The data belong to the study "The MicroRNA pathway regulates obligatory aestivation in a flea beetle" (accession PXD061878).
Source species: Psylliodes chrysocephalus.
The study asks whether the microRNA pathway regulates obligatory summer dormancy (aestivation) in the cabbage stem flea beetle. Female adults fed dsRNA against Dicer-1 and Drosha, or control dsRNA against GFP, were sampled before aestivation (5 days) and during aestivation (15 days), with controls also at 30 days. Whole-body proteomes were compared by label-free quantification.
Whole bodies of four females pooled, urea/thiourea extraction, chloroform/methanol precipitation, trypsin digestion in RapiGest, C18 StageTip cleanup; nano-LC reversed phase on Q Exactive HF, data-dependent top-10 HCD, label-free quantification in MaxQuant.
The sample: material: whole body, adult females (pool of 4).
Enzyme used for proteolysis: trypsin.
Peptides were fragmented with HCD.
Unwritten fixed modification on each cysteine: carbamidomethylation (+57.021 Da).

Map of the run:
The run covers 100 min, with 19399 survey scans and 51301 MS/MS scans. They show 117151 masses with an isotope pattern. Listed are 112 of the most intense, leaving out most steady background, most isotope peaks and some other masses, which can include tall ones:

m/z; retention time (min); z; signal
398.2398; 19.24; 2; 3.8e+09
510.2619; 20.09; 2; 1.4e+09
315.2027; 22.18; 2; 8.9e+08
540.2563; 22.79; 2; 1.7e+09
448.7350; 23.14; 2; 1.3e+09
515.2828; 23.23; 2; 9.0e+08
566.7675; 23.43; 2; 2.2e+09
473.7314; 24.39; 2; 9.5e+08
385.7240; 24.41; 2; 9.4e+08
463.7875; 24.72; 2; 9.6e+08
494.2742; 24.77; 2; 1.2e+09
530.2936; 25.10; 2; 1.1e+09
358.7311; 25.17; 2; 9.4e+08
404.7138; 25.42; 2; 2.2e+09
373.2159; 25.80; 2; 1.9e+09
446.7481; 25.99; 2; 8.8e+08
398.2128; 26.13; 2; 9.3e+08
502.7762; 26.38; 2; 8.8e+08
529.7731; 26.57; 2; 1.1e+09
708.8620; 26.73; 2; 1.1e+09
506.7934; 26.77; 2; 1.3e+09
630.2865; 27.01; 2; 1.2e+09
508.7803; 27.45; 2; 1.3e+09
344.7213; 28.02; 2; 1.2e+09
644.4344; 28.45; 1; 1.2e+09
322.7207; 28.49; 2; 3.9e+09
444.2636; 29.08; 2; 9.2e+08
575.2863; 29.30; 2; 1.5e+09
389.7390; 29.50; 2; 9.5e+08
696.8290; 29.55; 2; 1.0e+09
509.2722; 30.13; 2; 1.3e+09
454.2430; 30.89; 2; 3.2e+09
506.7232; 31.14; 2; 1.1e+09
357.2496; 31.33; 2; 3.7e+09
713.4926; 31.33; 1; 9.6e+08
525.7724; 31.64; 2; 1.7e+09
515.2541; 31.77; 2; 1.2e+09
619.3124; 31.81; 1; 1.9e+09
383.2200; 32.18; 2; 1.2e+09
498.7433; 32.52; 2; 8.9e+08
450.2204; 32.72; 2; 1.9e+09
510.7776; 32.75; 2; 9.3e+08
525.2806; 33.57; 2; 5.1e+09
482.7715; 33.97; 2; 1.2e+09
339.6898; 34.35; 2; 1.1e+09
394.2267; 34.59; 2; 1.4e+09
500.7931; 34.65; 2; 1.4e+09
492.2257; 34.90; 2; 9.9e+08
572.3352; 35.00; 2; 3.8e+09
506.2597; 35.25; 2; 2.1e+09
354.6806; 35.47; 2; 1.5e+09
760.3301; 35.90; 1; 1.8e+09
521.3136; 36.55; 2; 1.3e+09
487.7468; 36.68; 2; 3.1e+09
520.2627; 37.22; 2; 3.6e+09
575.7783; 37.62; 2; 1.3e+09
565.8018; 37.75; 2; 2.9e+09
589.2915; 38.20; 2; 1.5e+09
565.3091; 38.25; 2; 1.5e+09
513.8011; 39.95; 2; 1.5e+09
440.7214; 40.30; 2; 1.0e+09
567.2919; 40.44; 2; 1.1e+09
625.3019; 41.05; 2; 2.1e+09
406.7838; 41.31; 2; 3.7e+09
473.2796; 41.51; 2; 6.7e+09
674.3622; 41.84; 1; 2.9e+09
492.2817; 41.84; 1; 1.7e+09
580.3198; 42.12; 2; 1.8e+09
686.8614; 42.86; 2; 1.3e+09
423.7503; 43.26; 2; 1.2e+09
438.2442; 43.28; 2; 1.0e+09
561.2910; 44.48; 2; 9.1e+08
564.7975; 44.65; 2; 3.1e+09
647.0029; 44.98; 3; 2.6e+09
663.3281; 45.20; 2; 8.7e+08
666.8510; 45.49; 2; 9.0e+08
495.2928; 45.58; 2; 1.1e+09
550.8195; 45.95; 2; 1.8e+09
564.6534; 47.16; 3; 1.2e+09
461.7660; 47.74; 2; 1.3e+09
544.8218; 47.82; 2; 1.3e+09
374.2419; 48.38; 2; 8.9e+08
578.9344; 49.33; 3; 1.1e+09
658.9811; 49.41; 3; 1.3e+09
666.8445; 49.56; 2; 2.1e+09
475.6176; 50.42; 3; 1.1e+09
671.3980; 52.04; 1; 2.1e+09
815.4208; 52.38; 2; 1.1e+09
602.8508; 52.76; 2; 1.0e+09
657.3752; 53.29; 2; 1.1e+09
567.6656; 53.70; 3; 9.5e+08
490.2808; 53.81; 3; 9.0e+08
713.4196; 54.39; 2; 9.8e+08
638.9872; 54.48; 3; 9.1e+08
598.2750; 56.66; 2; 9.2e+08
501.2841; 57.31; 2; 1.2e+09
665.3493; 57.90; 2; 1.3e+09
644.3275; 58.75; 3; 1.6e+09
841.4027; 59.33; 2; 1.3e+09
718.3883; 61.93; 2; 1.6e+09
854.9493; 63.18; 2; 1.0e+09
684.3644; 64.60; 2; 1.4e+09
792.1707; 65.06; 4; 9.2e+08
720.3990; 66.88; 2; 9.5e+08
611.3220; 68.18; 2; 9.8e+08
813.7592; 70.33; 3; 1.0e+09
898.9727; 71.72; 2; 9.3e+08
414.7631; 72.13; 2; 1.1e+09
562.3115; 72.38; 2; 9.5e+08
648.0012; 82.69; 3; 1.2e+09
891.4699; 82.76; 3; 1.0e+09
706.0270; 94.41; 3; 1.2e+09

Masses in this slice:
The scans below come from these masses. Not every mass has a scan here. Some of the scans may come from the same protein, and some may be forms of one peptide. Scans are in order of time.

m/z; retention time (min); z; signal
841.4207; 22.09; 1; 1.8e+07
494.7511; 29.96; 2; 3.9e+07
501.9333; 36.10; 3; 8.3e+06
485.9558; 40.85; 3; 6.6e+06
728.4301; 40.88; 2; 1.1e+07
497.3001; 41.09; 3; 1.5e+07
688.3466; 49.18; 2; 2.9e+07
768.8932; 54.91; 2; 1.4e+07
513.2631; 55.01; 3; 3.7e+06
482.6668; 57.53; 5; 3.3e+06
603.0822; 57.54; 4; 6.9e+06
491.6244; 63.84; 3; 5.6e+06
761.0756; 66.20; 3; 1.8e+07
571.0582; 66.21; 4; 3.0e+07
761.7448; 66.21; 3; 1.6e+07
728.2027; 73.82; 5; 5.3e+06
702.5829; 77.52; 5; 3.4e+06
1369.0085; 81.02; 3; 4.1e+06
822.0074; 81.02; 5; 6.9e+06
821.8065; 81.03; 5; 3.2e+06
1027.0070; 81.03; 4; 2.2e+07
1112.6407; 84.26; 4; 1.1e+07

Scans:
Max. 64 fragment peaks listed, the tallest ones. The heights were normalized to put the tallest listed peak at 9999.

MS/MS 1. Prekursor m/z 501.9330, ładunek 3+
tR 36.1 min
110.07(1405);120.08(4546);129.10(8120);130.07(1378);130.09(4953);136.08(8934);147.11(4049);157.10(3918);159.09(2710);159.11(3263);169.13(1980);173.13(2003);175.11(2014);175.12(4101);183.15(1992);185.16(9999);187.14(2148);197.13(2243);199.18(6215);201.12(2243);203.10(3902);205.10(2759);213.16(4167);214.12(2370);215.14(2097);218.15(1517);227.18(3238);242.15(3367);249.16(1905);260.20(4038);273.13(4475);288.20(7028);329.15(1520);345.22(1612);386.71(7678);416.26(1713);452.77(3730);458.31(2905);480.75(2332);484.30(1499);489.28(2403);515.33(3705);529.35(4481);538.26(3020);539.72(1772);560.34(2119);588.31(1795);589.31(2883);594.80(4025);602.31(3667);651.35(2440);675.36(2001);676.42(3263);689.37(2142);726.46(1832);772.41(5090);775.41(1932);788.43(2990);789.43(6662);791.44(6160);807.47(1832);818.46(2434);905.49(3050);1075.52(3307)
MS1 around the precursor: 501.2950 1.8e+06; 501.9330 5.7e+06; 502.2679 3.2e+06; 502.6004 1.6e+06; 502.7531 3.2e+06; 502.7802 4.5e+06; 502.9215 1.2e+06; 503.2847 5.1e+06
Assigned peaks: 147.11 y1 | 560.34 y4 | 689.37 y5 | 480.75 y8++ | 1075.52 y9 | 538.26 y9++ | 594.80 y10++ | 651.35 y11++ | 203.10 b2 | 129.10 y1-H2O | 130.09 y1-NH3 | 175.11 a2 | 159.09 immonium W
Shortlist:
1) TTIIDGDVEAWRK: 99%
Protein: Farnesol dehydrogenase-like (PSYICH_LOCUS7522, A0A9P0CMN1)

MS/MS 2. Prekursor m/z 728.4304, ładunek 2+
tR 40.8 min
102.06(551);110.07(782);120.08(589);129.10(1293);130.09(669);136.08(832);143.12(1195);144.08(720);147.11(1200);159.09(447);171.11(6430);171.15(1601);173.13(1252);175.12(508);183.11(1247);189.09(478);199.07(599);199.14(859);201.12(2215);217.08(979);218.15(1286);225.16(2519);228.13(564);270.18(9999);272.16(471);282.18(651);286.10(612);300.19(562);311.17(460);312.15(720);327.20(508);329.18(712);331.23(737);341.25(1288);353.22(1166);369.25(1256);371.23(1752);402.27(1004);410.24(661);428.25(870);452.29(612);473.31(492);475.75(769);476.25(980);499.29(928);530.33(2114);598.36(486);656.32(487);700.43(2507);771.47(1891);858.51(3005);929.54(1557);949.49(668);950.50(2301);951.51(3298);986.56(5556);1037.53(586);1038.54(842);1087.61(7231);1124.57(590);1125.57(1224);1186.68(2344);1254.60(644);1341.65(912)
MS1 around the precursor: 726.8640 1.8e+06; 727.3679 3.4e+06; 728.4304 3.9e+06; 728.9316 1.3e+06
Assigned peaks: 147.11 y1 | 218.15 y2 | 331.23 y3 | 402.27 y4 | 473.31 y5 | 530.33 y6 | 700.43 y8 | 771.47 y9 | 858.51 y10 | 929.54 y11 | 986.56 y12 | 1087.61 y13 | 1186.68 y14 | 171.11 b2 | 270.18 b3 | 369.25 b4 | 598.36 b7 | 129.10 y1-H2O | 130.09 y1-NH3 | 201.12 y2-NH3 | 452.29 b5-H2O | 143.12 a2 | 341.25 a4 | 171.15 int(VV-CO) | 199.14 int(VV) | 228.13 int(GIG) | 282.18 int(VVT-H2O) | 300.19 int(VVT) | 327.20 int(AAIA) | 329.18 int(VTGA) | 371.23 int(AVVT)
Shortlist:
1) VAVVTGASAGIGAAIAK: 99%
Protein: Farnesol dehydrogenase-like (PSYICH_LOCUS7522, A0A9P0CMN1)

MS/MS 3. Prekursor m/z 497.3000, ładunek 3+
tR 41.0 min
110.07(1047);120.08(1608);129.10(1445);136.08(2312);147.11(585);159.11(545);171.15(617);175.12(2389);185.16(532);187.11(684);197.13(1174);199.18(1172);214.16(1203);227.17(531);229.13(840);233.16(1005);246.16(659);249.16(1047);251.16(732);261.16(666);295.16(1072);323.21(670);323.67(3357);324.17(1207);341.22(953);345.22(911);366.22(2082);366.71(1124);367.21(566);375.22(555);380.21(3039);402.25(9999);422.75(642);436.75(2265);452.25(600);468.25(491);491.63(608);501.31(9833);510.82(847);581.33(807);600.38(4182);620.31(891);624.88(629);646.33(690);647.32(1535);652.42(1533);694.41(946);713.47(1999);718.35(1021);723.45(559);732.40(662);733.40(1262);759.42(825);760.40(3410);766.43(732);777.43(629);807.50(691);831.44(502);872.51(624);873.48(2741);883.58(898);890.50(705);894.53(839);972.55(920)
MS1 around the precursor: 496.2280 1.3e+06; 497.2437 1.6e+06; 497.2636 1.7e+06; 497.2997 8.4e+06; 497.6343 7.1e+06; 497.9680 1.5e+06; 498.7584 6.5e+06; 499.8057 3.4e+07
Assigned peaks: 175.12 y1 | 246.16 y2 | 345.22 y3 | 402.25 y4 | 501.31 y5 | 251.16 y5++ | 600.38 y6 | 713.47 y7 | 883.58 y9 | 510.82 y10++ | 624.88 y12++ | 341.22 b3 | 777.43 b7 | 890.50 b8 | 229.13 y2-NH3 | 323.21 b3-H2O | 452.25 b4-H2O | 295.16 b5-H2O++ | 646.33 b6-H2O | 647.32 b6-NH3 | 323.67 b6-H2O++ | 759.42 b7-H2O | 760.40 b7-NH3 | 380.21 b7-H2O++ | 873.48 b8-NH3 | 436.75 b8-H2O++ | 972.55 b9-NH3 | 214.16 a2 | 199.18 int(LL-CO) | 227.17 int(LL) | 110.07 immonium H
Shortlist:
1) QLVEHGLLVVGVAR: 99%
Protein: Farnesol dehydrogenase-like (PSYICH_LOCUS7522, A0A9P0CMN1)

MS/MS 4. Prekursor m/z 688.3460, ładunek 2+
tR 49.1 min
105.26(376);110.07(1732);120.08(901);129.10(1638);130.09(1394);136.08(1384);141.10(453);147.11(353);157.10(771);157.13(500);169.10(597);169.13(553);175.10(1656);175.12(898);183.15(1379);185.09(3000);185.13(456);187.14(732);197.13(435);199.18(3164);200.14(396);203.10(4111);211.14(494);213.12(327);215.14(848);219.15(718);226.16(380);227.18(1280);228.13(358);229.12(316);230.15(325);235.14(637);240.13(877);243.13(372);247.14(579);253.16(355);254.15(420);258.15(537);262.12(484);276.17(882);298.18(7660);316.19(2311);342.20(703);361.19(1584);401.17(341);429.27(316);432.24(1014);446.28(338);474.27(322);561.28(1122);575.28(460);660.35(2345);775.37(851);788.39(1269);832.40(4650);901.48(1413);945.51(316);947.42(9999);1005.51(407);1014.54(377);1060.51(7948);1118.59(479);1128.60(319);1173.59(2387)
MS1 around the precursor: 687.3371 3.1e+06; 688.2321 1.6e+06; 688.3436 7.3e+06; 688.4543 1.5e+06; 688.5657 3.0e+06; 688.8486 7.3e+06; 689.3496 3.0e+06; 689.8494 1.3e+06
Compared with scan 1, the neutral mass is about 128.10 Da lighter. Recurring here: scan 1's b2. Shifted by that mass: that scan's y4 to 432.24 (y3 here), y5 to 561.28 (y4 here), y9 to 947.42 (y8 here).
Assigned peaks: 175.12 y1 | 432.24 y3 | 561.28 y4 | 660.35 y5 | 775.37 y6 | 832.40 y7 | 947.42 y8 | 1060.51 y9 | 1173.59 y10 | 203.10 b2 | 316.19 b3 | 429.27 b4 | 185.09 b2-H2O | 298.18 b3-H2O | 187.14 int(TI-CO) | 197.13 int(TI-H2O) | 199.18 int(II-CO) | 215.14 int(TI) | 227.18 int(II) | 229.12 int(ID) | 342.20 int(IID) | 401.17 int(IDGD)
Shortlist:
1) TTIIDGDVEAWR: 99%
Protein: Farnesol dehydrogenase-like (PSYICH_LOCUS7522, A0A9P0CMN1)

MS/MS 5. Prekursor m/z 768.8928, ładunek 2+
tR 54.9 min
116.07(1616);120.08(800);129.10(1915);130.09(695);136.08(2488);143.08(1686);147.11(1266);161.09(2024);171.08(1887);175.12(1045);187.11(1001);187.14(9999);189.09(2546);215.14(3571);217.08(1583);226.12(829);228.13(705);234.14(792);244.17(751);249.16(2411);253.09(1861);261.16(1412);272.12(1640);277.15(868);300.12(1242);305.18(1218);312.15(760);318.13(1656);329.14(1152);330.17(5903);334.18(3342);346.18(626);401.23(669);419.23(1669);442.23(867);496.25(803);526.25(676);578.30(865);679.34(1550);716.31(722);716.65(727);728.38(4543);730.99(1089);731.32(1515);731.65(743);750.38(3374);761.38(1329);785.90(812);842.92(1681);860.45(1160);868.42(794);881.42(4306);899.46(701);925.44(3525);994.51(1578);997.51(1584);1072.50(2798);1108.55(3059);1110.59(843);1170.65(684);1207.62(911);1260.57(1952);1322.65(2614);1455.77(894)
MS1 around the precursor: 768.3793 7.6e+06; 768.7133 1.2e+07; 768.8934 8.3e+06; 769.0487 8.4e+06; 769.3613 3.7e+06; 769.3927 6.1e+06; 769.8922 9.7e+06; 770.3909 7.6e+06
Assigned peaks: 147.11 y1 | 234.14 y2 | 305.18 y3 | 578.30 y5 | 679.34 y6 | 750.38 y7 | 881.42 y8 | 994.51 y9 | 1108.55 y10 | 1207.62 y11 | 1322.65 y12 | 215.14 b2 | 330.17 b3 | 129.10 y1-H2O | 130.09 y1-NH3 | 312.15 b3-H2O | 526.25 b5-NH3 | 187.14 a2 | 329.14 int(DVN) | 442.23 int(IDVN)
Shortlist:
1) TIDVNLMATCIASK: 99%
Protein: Farnesol dehydrogenase-like (PSYICH_LOCUS7522, A0A9P0CMN1)

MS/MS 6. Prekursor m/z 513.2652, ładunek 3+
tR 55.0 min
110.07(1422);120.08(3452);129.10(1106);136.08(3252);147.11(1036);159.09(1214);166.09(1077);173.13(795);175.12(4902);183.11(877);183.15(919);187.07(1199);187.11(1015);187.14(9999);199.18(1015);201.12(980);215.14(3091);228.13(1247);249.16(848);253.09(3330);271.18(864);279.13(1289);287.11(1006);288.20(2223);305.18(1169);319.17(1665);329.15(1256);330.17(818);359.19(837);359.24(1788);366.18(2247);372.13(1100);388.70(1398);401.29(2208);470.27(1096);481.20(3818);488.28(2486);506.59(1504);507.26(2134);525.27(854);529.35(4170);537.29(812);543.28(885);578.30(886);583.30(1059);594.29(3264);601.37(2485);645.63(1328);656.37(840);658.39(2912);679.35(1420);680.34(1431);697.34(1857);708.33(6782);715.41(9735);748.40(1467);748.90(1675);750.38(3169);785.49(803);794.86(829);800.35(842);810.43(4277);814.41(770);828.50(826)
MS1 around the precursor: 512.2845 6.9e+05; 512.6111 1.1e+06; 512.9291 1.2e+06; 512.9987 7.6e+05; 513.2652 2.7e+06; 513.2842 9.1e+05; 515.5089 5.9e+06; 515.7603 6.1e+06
Assigned peaks: 147.11 y1 | 305.18 y3 | 578.30 y5 | 679.35 y6 | 750.38 y7 | 215.14 b2 | 330.17 b3 | 543.28 b5 | 129.10 y1-H2O | 201.12 y4-NH3++ | 525.27 b5-H2O | 187.14 a2 | 507.26 p-NH3+++ | 329.15 int(DVN)
Shortlist:
1) TIDVNLMATCIASK with an M+1 precursor: 98%
Protein: Farnesol dehydrogenase-like (PSYICH_LOCUS7522, A0A9P0CMN1)

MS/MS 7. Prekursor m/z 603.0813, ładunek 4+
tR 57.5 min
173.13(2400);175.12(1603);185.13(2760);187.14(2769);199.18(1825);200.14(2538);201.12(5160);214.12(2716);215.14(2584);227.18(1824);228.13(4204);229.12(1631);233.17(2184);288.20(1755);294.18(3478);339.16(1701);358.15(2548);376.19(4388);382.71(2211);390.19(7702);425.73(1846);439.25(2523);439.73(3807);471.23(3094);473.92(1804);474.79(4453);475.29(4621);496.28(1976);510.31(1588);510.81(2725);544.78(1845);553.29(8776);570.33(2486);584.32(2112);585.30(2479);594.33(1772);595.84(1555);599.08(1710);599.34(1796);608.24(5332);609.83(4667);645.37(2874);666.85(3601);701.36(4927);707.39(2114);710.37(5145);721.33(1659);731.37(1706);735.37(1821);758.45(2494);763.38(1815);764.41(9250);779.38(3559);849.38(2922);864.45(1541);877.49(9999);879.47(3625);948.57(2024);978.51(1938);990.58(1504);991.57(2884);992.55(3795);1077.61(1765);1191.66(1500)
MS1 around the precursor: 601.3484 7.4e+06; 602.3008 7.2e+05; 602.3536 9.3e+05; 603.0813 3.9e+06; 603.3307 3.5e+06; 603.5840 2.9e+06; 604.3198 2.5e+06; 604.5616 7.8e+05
Assigned peaks: 294.18 y2 | 570.33 y4 | 707.39 y5 | 764.41 y6 | 382.71 y6++ | 877.49 y7 | 439.25 y7++ | 990.58 y8 | 1077.61 y9 | 1191.66 y10 | 585.30 b5 | 779.38 b7 | 390.19 b7++ | 439.73 b8++ | 496.28 b9++ | 553.29 b10++ | 609.83 b11++ | 666.85 b12++ | 710.37 b13++ | 473.92 b13+++ | 544.78 b10-NH3++ | 701.36 b13-H2O++ | 173.13 int(SI-CO) | 199.18 int(IL-CO) | 200.14 int(NI-CO) | 201.12 int(SI) | 227.18 int(IL) | 228.13 int(NI) | 229.12 int(ID) | 358.15 int(GHY) | 471.23 int(LGHY)
Shortlist:
1) KNNIDGHVININSILGHYIFK: 99%
Protein: Farnesol dehydrogenase-like (PSYICH_LOCUS7522, A0A9P0CMN1)

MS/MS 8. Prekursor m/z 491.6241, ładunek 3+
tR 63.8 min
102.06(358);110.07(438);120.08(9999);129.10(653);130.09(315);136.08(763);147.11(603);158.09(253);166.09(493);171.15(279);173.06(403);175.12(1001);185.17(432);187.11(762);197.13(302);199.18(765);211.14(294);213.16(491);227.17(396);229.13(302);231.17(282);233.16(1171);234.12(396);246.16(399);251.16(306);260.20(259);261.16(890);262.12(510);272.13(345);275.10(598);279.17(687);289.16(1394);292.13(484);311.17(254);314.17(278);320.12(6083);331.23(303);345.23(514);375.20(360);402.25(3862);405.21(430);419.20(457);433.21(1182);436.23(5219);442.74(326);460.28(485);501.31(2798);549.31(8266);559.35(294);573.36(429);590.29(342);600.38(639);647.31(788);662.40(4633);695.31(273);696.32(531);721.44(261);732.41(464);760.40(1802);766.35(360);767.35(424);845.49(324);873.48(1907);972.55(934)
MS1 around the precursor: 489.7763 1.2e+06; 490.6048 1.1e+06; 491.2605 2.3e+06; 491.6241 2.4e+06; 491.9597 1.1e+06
Compared with scan 3, the neutral mass is about 17.03 Da lighter. Shared peaks include scan 3's y1, y2, y3, y4, y5, y5++ and y6. Moved by the same mass: scan 3's b7 to 760.40, b8 to 873.48.
Assigned peaks: 175.12 y1 | 246.16 y2 | 345.23 y3 | 402.25 y4 | 501.31 y5 | 251.16 y5++ | 600.38 y6 | 590.29 b5 | 647.31 b6 | 760.40 b7 | 873.48 b8 | 972.55 b9 | 158.09 y1-NH3 | 229.13 y2-NH3 | 197.13 a2 | 732.41 a7 | 845.49 a8 | 102.06 immonium E | 110.07 immonium H
Shortlist:
1) (-17.03)-QLVEHGLLVVGVAR: 99%
Protein: Farnesol dehydrogenase-like (PSYICH_LOCUS7522, A0A9P0CMN1)
Another precursor seems to contribute: DGFIIFGGR [z=2] - 173.06 b2 | 289.16 y3 | 320.12 b3 | 433.21 b4 | 436.23 y4 | 549.31 y5 | 662.40 y6

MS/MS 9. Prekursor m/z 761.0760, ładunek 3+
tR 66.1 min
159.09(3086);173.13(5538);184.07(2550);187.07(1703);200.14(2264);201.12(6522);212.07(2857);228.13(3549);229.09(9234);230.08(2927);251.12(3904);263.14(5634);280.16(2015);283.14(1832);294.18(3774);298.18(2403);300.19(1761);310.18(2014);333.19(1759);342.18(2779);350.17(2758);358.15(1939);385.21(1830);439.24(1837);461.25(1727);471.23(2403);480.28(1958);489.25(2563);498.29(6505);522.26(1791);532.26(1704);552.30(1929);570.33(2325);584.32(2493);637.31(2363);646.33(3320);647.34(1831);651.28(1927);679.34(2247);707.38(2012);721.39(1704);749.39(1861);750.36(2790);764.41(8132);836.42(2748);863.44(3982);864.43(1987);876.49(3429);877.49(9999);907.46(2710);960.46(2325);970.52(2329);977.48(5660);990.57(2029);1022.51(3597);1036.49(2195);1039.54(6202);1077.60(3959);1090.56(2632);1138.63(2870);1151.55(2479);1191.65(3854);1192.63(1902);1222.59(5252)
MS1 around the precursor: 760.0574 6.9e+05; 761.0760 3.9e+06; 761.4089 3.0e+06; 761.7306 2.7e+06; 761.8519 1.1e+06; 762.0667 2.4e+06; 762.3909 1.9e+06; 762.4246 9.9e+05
Against scan 7, the neutral mass is about 128.09 Da lighter. Shared peaks include scan 7's y4, y5, y6, y7, y7++, y8, y9 and y10. Shifted by that mass, divided by the ion's charge: scan 7's b7 to 651.28 (b6 here), b10++ to 489.25 (b9++ here), b13++ to 646.33 (b12++ here).
Assigned peaks: 294.18 y2 | 570.33 y4 | 707.38 y5 | 764.41 y6 | 877.49 y7 | 439.24 y7++ | 990.57 y8 | 1077.60 y9 | 1191.65 y10 | 970.52 y17++ | 229.09 b2 | 342.18 b3 | 651.28 b6 | 750.36 b7 | 863.44 b8 | 977.48 b9 | 489.25 b9++ | 1090.56 b10 | 646.33 b12++ | 212.07 b2-NH3 | 960.46 b9-NH3 | 637.31 b12-H2O++ | 173.13 int(SI-CO) | 200.14 int(NI-CO) | 201.12 int(SI) | 228.13 int(NI) | 358.15 int(GHY) | 471.23 int(LGHY)
Shortlist:
1) NNIDGHVININSILGHYIFK: 99%
Protein: Farnesol dehydrogenase-like (PSYICH_LOCUS7522, A0A9P0CMN1)

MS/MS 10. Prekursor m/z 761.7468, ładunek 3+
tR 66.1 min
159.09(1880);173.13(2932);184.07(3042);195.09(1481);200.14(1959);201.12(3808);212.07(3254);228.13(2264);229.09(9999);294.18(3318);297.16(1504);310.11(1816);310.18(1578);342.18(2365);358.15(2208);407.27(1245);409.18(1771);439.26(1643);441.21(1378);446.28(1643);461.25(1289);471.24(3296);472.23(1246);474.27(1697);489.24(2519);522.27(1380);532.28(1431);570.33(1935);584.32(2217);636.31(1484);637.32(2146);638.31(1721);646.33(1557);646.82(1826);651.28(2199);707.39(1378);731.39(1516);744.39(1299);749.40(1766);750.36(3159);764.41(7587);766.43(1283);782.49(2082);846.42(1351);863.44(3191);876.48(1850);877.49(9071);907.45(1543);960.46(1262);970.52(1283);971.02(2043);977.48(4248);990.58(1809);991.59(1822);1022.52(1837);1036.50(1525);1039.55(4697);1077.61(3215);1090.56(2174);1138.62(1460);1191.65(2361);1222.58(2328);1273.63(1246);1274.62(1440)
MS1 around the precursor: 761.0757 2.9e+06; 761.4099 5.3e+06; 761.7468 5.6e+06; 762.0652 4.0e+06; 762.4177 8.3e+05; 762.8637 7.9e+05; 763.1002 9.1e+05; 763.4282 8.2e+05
Assigned peaks: 294.18 y2 | 407.27 y3 | 570.33 y4 | 707.39 y5 | 764.41 y6 | 877.49 y7 | 439.26 y7++ | 990.58 y8 | 1077.61 y9 | 1191.65 y10 | 766.43 y13++ | 970.52 y17++ | 229.09 b2 | 342.18 b3 | 651.28 b6 | 750.36 b7 | 863.44 b8 | 977.48 b9 | 489.24 b9++ | 1090.56 b10 | 646.33 b12++ | 212.07 b2-NH3 | 846.42 b8-NH3 | 960.46 b9-NH3 | 1273.63 b12-H2O | 1274.62 b12-NH3 | 637.32 b12-H2O++ | 173.13 int(SI-CO) | 195.09 int(GH) | 200.14 int(NI-CO) | 201.12 int(SI) | 228.13 int(NI) | 310.11 int(DGH) | 358.15 int(GHY) | 409.18 int(DGHV) | 471.24 int(LGHY) | 646.82 b12++ 13C | 971.02 y17++ 13C | 991.59 y8 13C
Shortlist:
1) NNIDGHVININSILGHYIFK with an M+2 precursor: 99%
Protein: Farnesol dehydrogenase-like (PSYICH_LOCUS7522, A0A9P0CMN1)

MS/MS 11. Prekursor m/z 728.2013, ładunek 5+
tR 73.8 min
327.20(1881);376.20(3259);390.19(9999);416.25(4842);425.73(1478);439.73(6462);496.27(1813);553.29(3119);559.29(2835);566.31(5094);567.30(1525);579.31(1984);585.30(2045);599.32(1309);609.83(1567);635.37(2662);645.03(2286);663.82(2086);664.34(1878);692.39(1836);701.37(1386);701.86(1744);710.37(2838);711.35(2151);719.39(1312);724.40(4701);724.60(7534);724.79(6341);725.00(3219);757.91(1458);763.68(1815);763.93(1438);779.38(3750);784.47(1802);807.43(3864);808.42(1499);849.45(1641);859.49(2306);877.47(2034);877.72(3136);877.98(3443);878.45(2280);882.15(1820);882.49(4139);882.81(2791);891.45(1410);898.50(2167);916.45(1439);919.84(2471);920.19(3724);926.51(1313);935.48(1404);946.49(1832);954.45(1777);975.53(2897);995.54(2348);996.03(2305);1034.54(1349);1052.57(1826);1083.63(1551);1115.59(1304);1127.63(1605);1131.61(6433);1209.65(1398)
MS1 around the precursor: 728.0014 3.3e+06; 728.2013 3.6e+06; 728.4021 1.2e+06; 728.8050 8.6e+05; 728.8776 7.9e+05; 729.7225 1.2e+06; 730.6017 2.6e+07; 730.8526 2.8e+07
Assigned peaks: 416.25 y4 | 579.31 y5 | 692.39 y6 | 807.43 y7 | 1034.54 y9 | 1131.61 y10 | 566.31 y10++ | 898.50 y15++ | 645.03 y16+++ | 995.54 y17++ | 882.15 y23+++ | 919.84 y24+++ | 585.30 b5 | 779.38 b7 | 390.19 b7++ | 878.45 b8 | 439.73 b8++ | 496.27 b9++ | 553.29 b10++ | 609.83 b11++ | 710.37 b13++ | 701.37 b13-H2O++ | 701.86 b13-NH3++ | 757.91 b14-H2O++ | 724.40 p-NH3^5 | 327.20 int(VIN) | 724.60 p-NH3^5 13C | 724.79 p-NH3^5 13C2 | 882.49 y23+++ 13C
Shortlist:
1) KNNIDGHVININSILGHYIFKLPNLDIYPATK with an M+2 precursor: 95%
Protein: Farnesol dehydrogenase-like (PSYICH_LOCUS7522, A0A9P0CMN1)

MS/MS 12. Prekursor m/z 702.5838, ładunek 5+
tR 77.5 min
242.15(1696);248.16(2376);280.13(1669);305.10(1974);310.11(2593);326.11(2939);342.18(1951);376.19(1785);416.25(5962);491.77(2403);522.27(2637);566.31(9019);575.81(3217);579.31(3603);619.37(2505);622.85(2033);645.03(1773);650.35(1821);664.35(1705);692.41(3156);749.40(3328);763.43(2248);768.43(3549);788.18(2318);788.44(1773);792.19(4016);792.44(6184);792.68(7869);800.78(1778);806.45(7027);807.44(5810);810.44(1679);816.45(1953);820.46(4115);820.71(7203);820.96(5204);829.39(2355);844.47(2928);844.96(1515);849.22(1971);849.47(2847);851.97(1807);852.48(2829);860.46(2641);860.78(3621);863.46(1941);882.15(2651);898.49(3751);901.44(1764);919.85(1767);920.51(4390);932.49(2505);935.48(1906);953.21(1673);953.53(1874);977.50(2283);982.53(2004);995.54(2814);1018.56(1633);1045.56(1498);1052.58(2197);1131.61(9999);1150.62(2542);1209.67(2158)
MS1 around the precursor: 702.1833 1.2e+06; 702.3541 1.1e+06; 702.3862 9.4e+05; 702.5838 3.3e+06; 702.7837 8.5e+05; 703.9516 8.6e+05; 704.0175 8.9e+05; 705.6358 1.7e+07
Assigned peaks: 248.16 y2 | 416.25 y4 | 579.31 y5 | 692.41 y6 | 920.51 y8 | 1131.61 y10 | 566.31 y10++ | 622.85 y11++ | 645.03 y16+++ | 995.54 y17++ | 768.43 y20+++ | 806.45 y21+++ | 882.15 y23+++ | 919.85 y24+++ | 342.18 b3 | 310.11 int(DGH)
Shortlist:
1) NNIDGHVININSILGHYIFKLPNLDIYPATK with an M+2 precursor: 90%
2) NNIDGHVININ(+0.98)SILGHYIFKLPNLDIYPATK with an M+1 precursor: 5%
A deamidated peptide is hard to tell from a heavier isotope of the unmodified one.
Protein: Farnesol dehydrogenase-like (PSYICH_LOCUS7522, A0A9P0CMN1)

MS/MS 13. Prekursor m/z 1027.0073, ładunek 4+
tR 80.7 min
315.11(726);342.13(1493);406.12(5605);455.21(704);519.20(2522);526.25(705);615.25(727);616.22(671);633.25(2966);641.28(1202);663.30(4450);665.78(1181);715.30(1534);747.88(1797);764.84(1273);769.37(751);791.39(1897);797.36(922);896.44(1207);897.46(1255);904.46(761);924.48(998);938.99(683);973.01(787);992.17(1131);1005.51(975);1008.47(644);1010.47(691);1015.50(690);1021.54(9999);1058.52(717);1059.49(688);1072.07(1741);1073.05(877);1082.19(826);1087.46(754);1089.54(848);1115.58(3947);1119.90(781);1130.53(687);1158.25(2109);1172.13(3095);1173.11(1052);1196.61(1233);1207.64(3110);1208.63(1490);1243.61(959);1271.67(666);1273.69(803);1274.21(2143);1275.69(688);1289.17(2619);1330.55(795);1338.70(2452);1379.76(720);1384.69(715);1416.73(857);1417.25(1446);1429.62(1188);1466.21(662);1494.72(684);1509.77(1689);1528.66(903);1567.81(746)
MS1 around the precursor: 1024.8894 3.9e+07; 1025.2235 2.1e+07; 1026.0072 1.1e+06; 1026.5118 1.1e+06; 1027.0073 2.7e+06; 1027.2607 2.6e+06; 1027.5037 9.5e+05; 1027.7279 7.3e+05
Assigned peaks: 663.30 y6 | 791.39 y7 | 904.46 y8 | 1005.51 y9 | 1384.69 y12 | 924.48 y16++ | 973.01 y17++ | 1021.54 y18++ | 1072.07 y19++ | 1115.58 y20++ | 1172.13 y21++ | 1207.64 y22++ | 1289.17 y23++ | 1338.70 y24++ | 1416.73 y26++ | 1509.77 y28++ | 1158.25 y32+++ | 406.12 b3 | 519.20 b4 | 633.25 b5 | 1087.46 b9 | 1330.55 b12 | 1429.62 b13 | 1528.66 b14 | 615.25 b5-H2O | 616.22 b5-NH3 | 342.13 int(PED) | 455.21 int(PEDI) | 526.25 int(PEDIA) | 641.28 int(PEDIAD)
Shortlist:
1) NCMLNPEDIADGVVYALSTPPHVQVHEITIKPVGEDF: 99%
Protein: Farnesol dehydrogenase-like (PSYICH_LOCUS7522, A0A9P0CMN1)

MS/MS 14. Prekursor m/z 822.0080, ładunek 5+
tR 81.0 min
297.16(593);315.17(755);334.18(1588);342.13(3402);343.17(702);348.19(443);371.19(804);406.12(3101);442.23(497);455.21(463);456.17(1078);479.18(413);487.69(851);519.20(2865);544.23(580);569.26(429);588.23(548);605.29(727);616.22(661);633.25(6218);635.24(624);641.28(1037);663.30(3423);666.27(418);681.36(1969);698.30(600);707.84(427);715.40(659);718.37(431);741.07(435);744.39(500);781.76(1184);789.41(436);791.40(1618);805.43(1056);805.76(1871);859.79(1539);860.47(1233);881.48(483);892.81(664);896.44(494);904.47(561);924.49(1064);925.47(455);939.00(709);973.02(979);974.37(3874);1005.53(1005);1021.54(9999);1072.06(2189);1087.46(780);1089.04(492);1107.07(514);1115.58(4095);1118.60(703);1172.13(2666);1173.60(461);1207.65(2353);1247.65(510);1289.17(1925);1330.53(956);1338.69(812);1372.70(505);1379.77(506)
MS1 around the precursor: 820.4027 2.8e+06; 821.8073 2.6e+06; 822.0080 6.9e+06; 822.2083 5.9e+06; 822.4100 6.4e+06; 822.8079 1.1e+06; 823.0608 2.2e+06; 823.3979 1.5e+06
Assigned peaks: 663.30 y6 | 791.40 y7 | 904.47 y8 | 1005.53 y9 | 1118.60 y10 | 1247.65 y11 | 924.49 y16++ | 973.02 y17++ | 1021.54 y18++ | 681.36 y18+++ | 1072.06 y19++ | 1115.58 y20++ | 1172.13 y21++ | 781.76 y21+++ | 1207.65 y22++ | 805.43 y22+++ | 1289.17 y23++ | 859.79 y23+++ | 1338.69 y24++ | 892.81 y24+++ | 406.12 b3 | 519.20 b4 | 633.25 b5 | 974.37 b8 | 1087.46 b9 | 1330.53 b12 | 1107.07 y20-NH3++ | 616.22 b5-NH3 | 334.18 int(VYA) | 342.13 int(PED) | 348.19 int(YAL) | 371.19 int(DGVV) | 455.21 int(PEDI) | 456.17 int(NPED) | 641.28 int(PEDIAD) | 805.76 y22+++ 13C
Shortlist:
1) NCMLNPEDIADGVVYALSTPPHVQVHEITIKPVGEDF with an M+1 precursor: 99%
Protein: Farnesol dehydrogenase-like (PSYICH_LOCUS7522, A0A9P0CMN1)

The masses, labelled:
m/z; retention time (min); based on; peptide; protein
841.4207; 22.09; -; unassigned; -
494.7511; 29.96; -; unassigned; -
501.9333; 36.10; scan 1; TTIIDGDVEAWRK; Farnesol dehydrogenase-like (A0A9P0CMN1)
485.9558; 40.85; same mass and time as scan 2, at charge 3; VAVVTGASAGIGAAIAK; Farnesol dehydrogenase-like (A0A9P0CMN1)
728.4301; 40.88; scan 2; VAVVTGASAGIGAAIAK; Farnesol dehydrogenase-like (A0A9P0CMN1)
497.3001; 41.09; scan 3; QLVEHGLLVVGVAR; Farnesol dehydrogenase-like (A0A9P0CMN1)
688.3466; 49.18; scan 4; TTIIDGDVEAWR; Farnesol dehydrogenase-like (A0A9P0CMN1)
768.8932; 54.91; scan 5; TIDVNLMATCIASK; Farnesol dehydrogenase-like (A0A9P0CMN1)
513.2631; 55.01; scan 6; TIDVNLMATCIASK with an M+1 precursor; Farnesol dehydrogenase-like (A0A9P0CMN1)
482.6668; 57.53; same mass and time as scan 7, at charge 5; KNNIDGHVININSILGHYIFK; Farnesol dehydrogenase-like (A0A9P0CMN1)
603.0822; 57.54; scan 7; KNNIDGHVININSILGHYIFK; Farnesol dehydrogenase-like (A0A9P0CMN1)
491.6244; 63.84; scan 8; (-17.03)-QLVEHGLLVVGVAR; Farnesol dehydrogenase-like (A0A9P0CMN1)
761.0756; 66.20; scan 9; NNIDGHVININSILGHYIFK; Farnesol dehydrogenase-like (A0A9P0CMN1)
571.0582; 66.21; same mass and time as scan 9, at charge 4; NNIDGHVININSILGHYIFK; Farnesol dehydrogenase-like (A0A9P0CMN1)
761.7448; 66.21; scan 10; NNIDGHVININSILGHYIFK with an M+2 precursor; Farnesol dehydrogenase-like (A0A9P0CMN1)
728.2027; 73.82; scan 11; KNNIDGHVININSILGHYIFKLPNLDIYPATK with an M+2 precursor; Farnesol dehydrogenase-like (A0A9P0CMN1)
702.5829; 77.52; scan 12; NNIDGHVININSILGHYIFKLPNLDIYPATK with an M+2 precursor; Farnesol dehydrogenase-like (A0A9P0CMN1)
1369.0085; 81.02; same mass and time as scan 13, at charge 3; NCMLNPEDIADGVVYALSTPPHVQVHEITIKPVGEDF; Farnesol dehydrogenase-like (A0A9P0CMN1)
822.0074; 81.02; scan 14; NCMLNPEDIADGVVYALSTPPHVQVHEITIKPVGEDF with an M+1 precursor; Farnesol dehydrogenase-like (A0A9P0CMN1)
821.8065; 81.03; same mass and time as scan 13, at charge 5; NCMLNPEDIADGVVYALSTPPHVQVHEITIKPVGEDF; Farnesol dehydrogenase-like (A0A9P0CMN1)
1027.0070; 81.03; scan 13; NCMLNPEDIADGVVYALSTPPHVQVHEITIKPVGEDF; Farnesol dehydrogenase-like (A0A9P0CMN1)
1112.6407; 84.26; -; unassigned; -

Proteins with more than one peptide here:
- Scans 1, 2, 3, 4, 5, 6, 7, 8, 9, 10, 11, 12, 13 and 14: 10 peptides of Farnesol dehydrogenase-like (PSYICH_LOCUS7522, A0A9P0CMN1). These scans cover residues 12-42, 101-127, 135-166 and 215-251 of its 251 residues.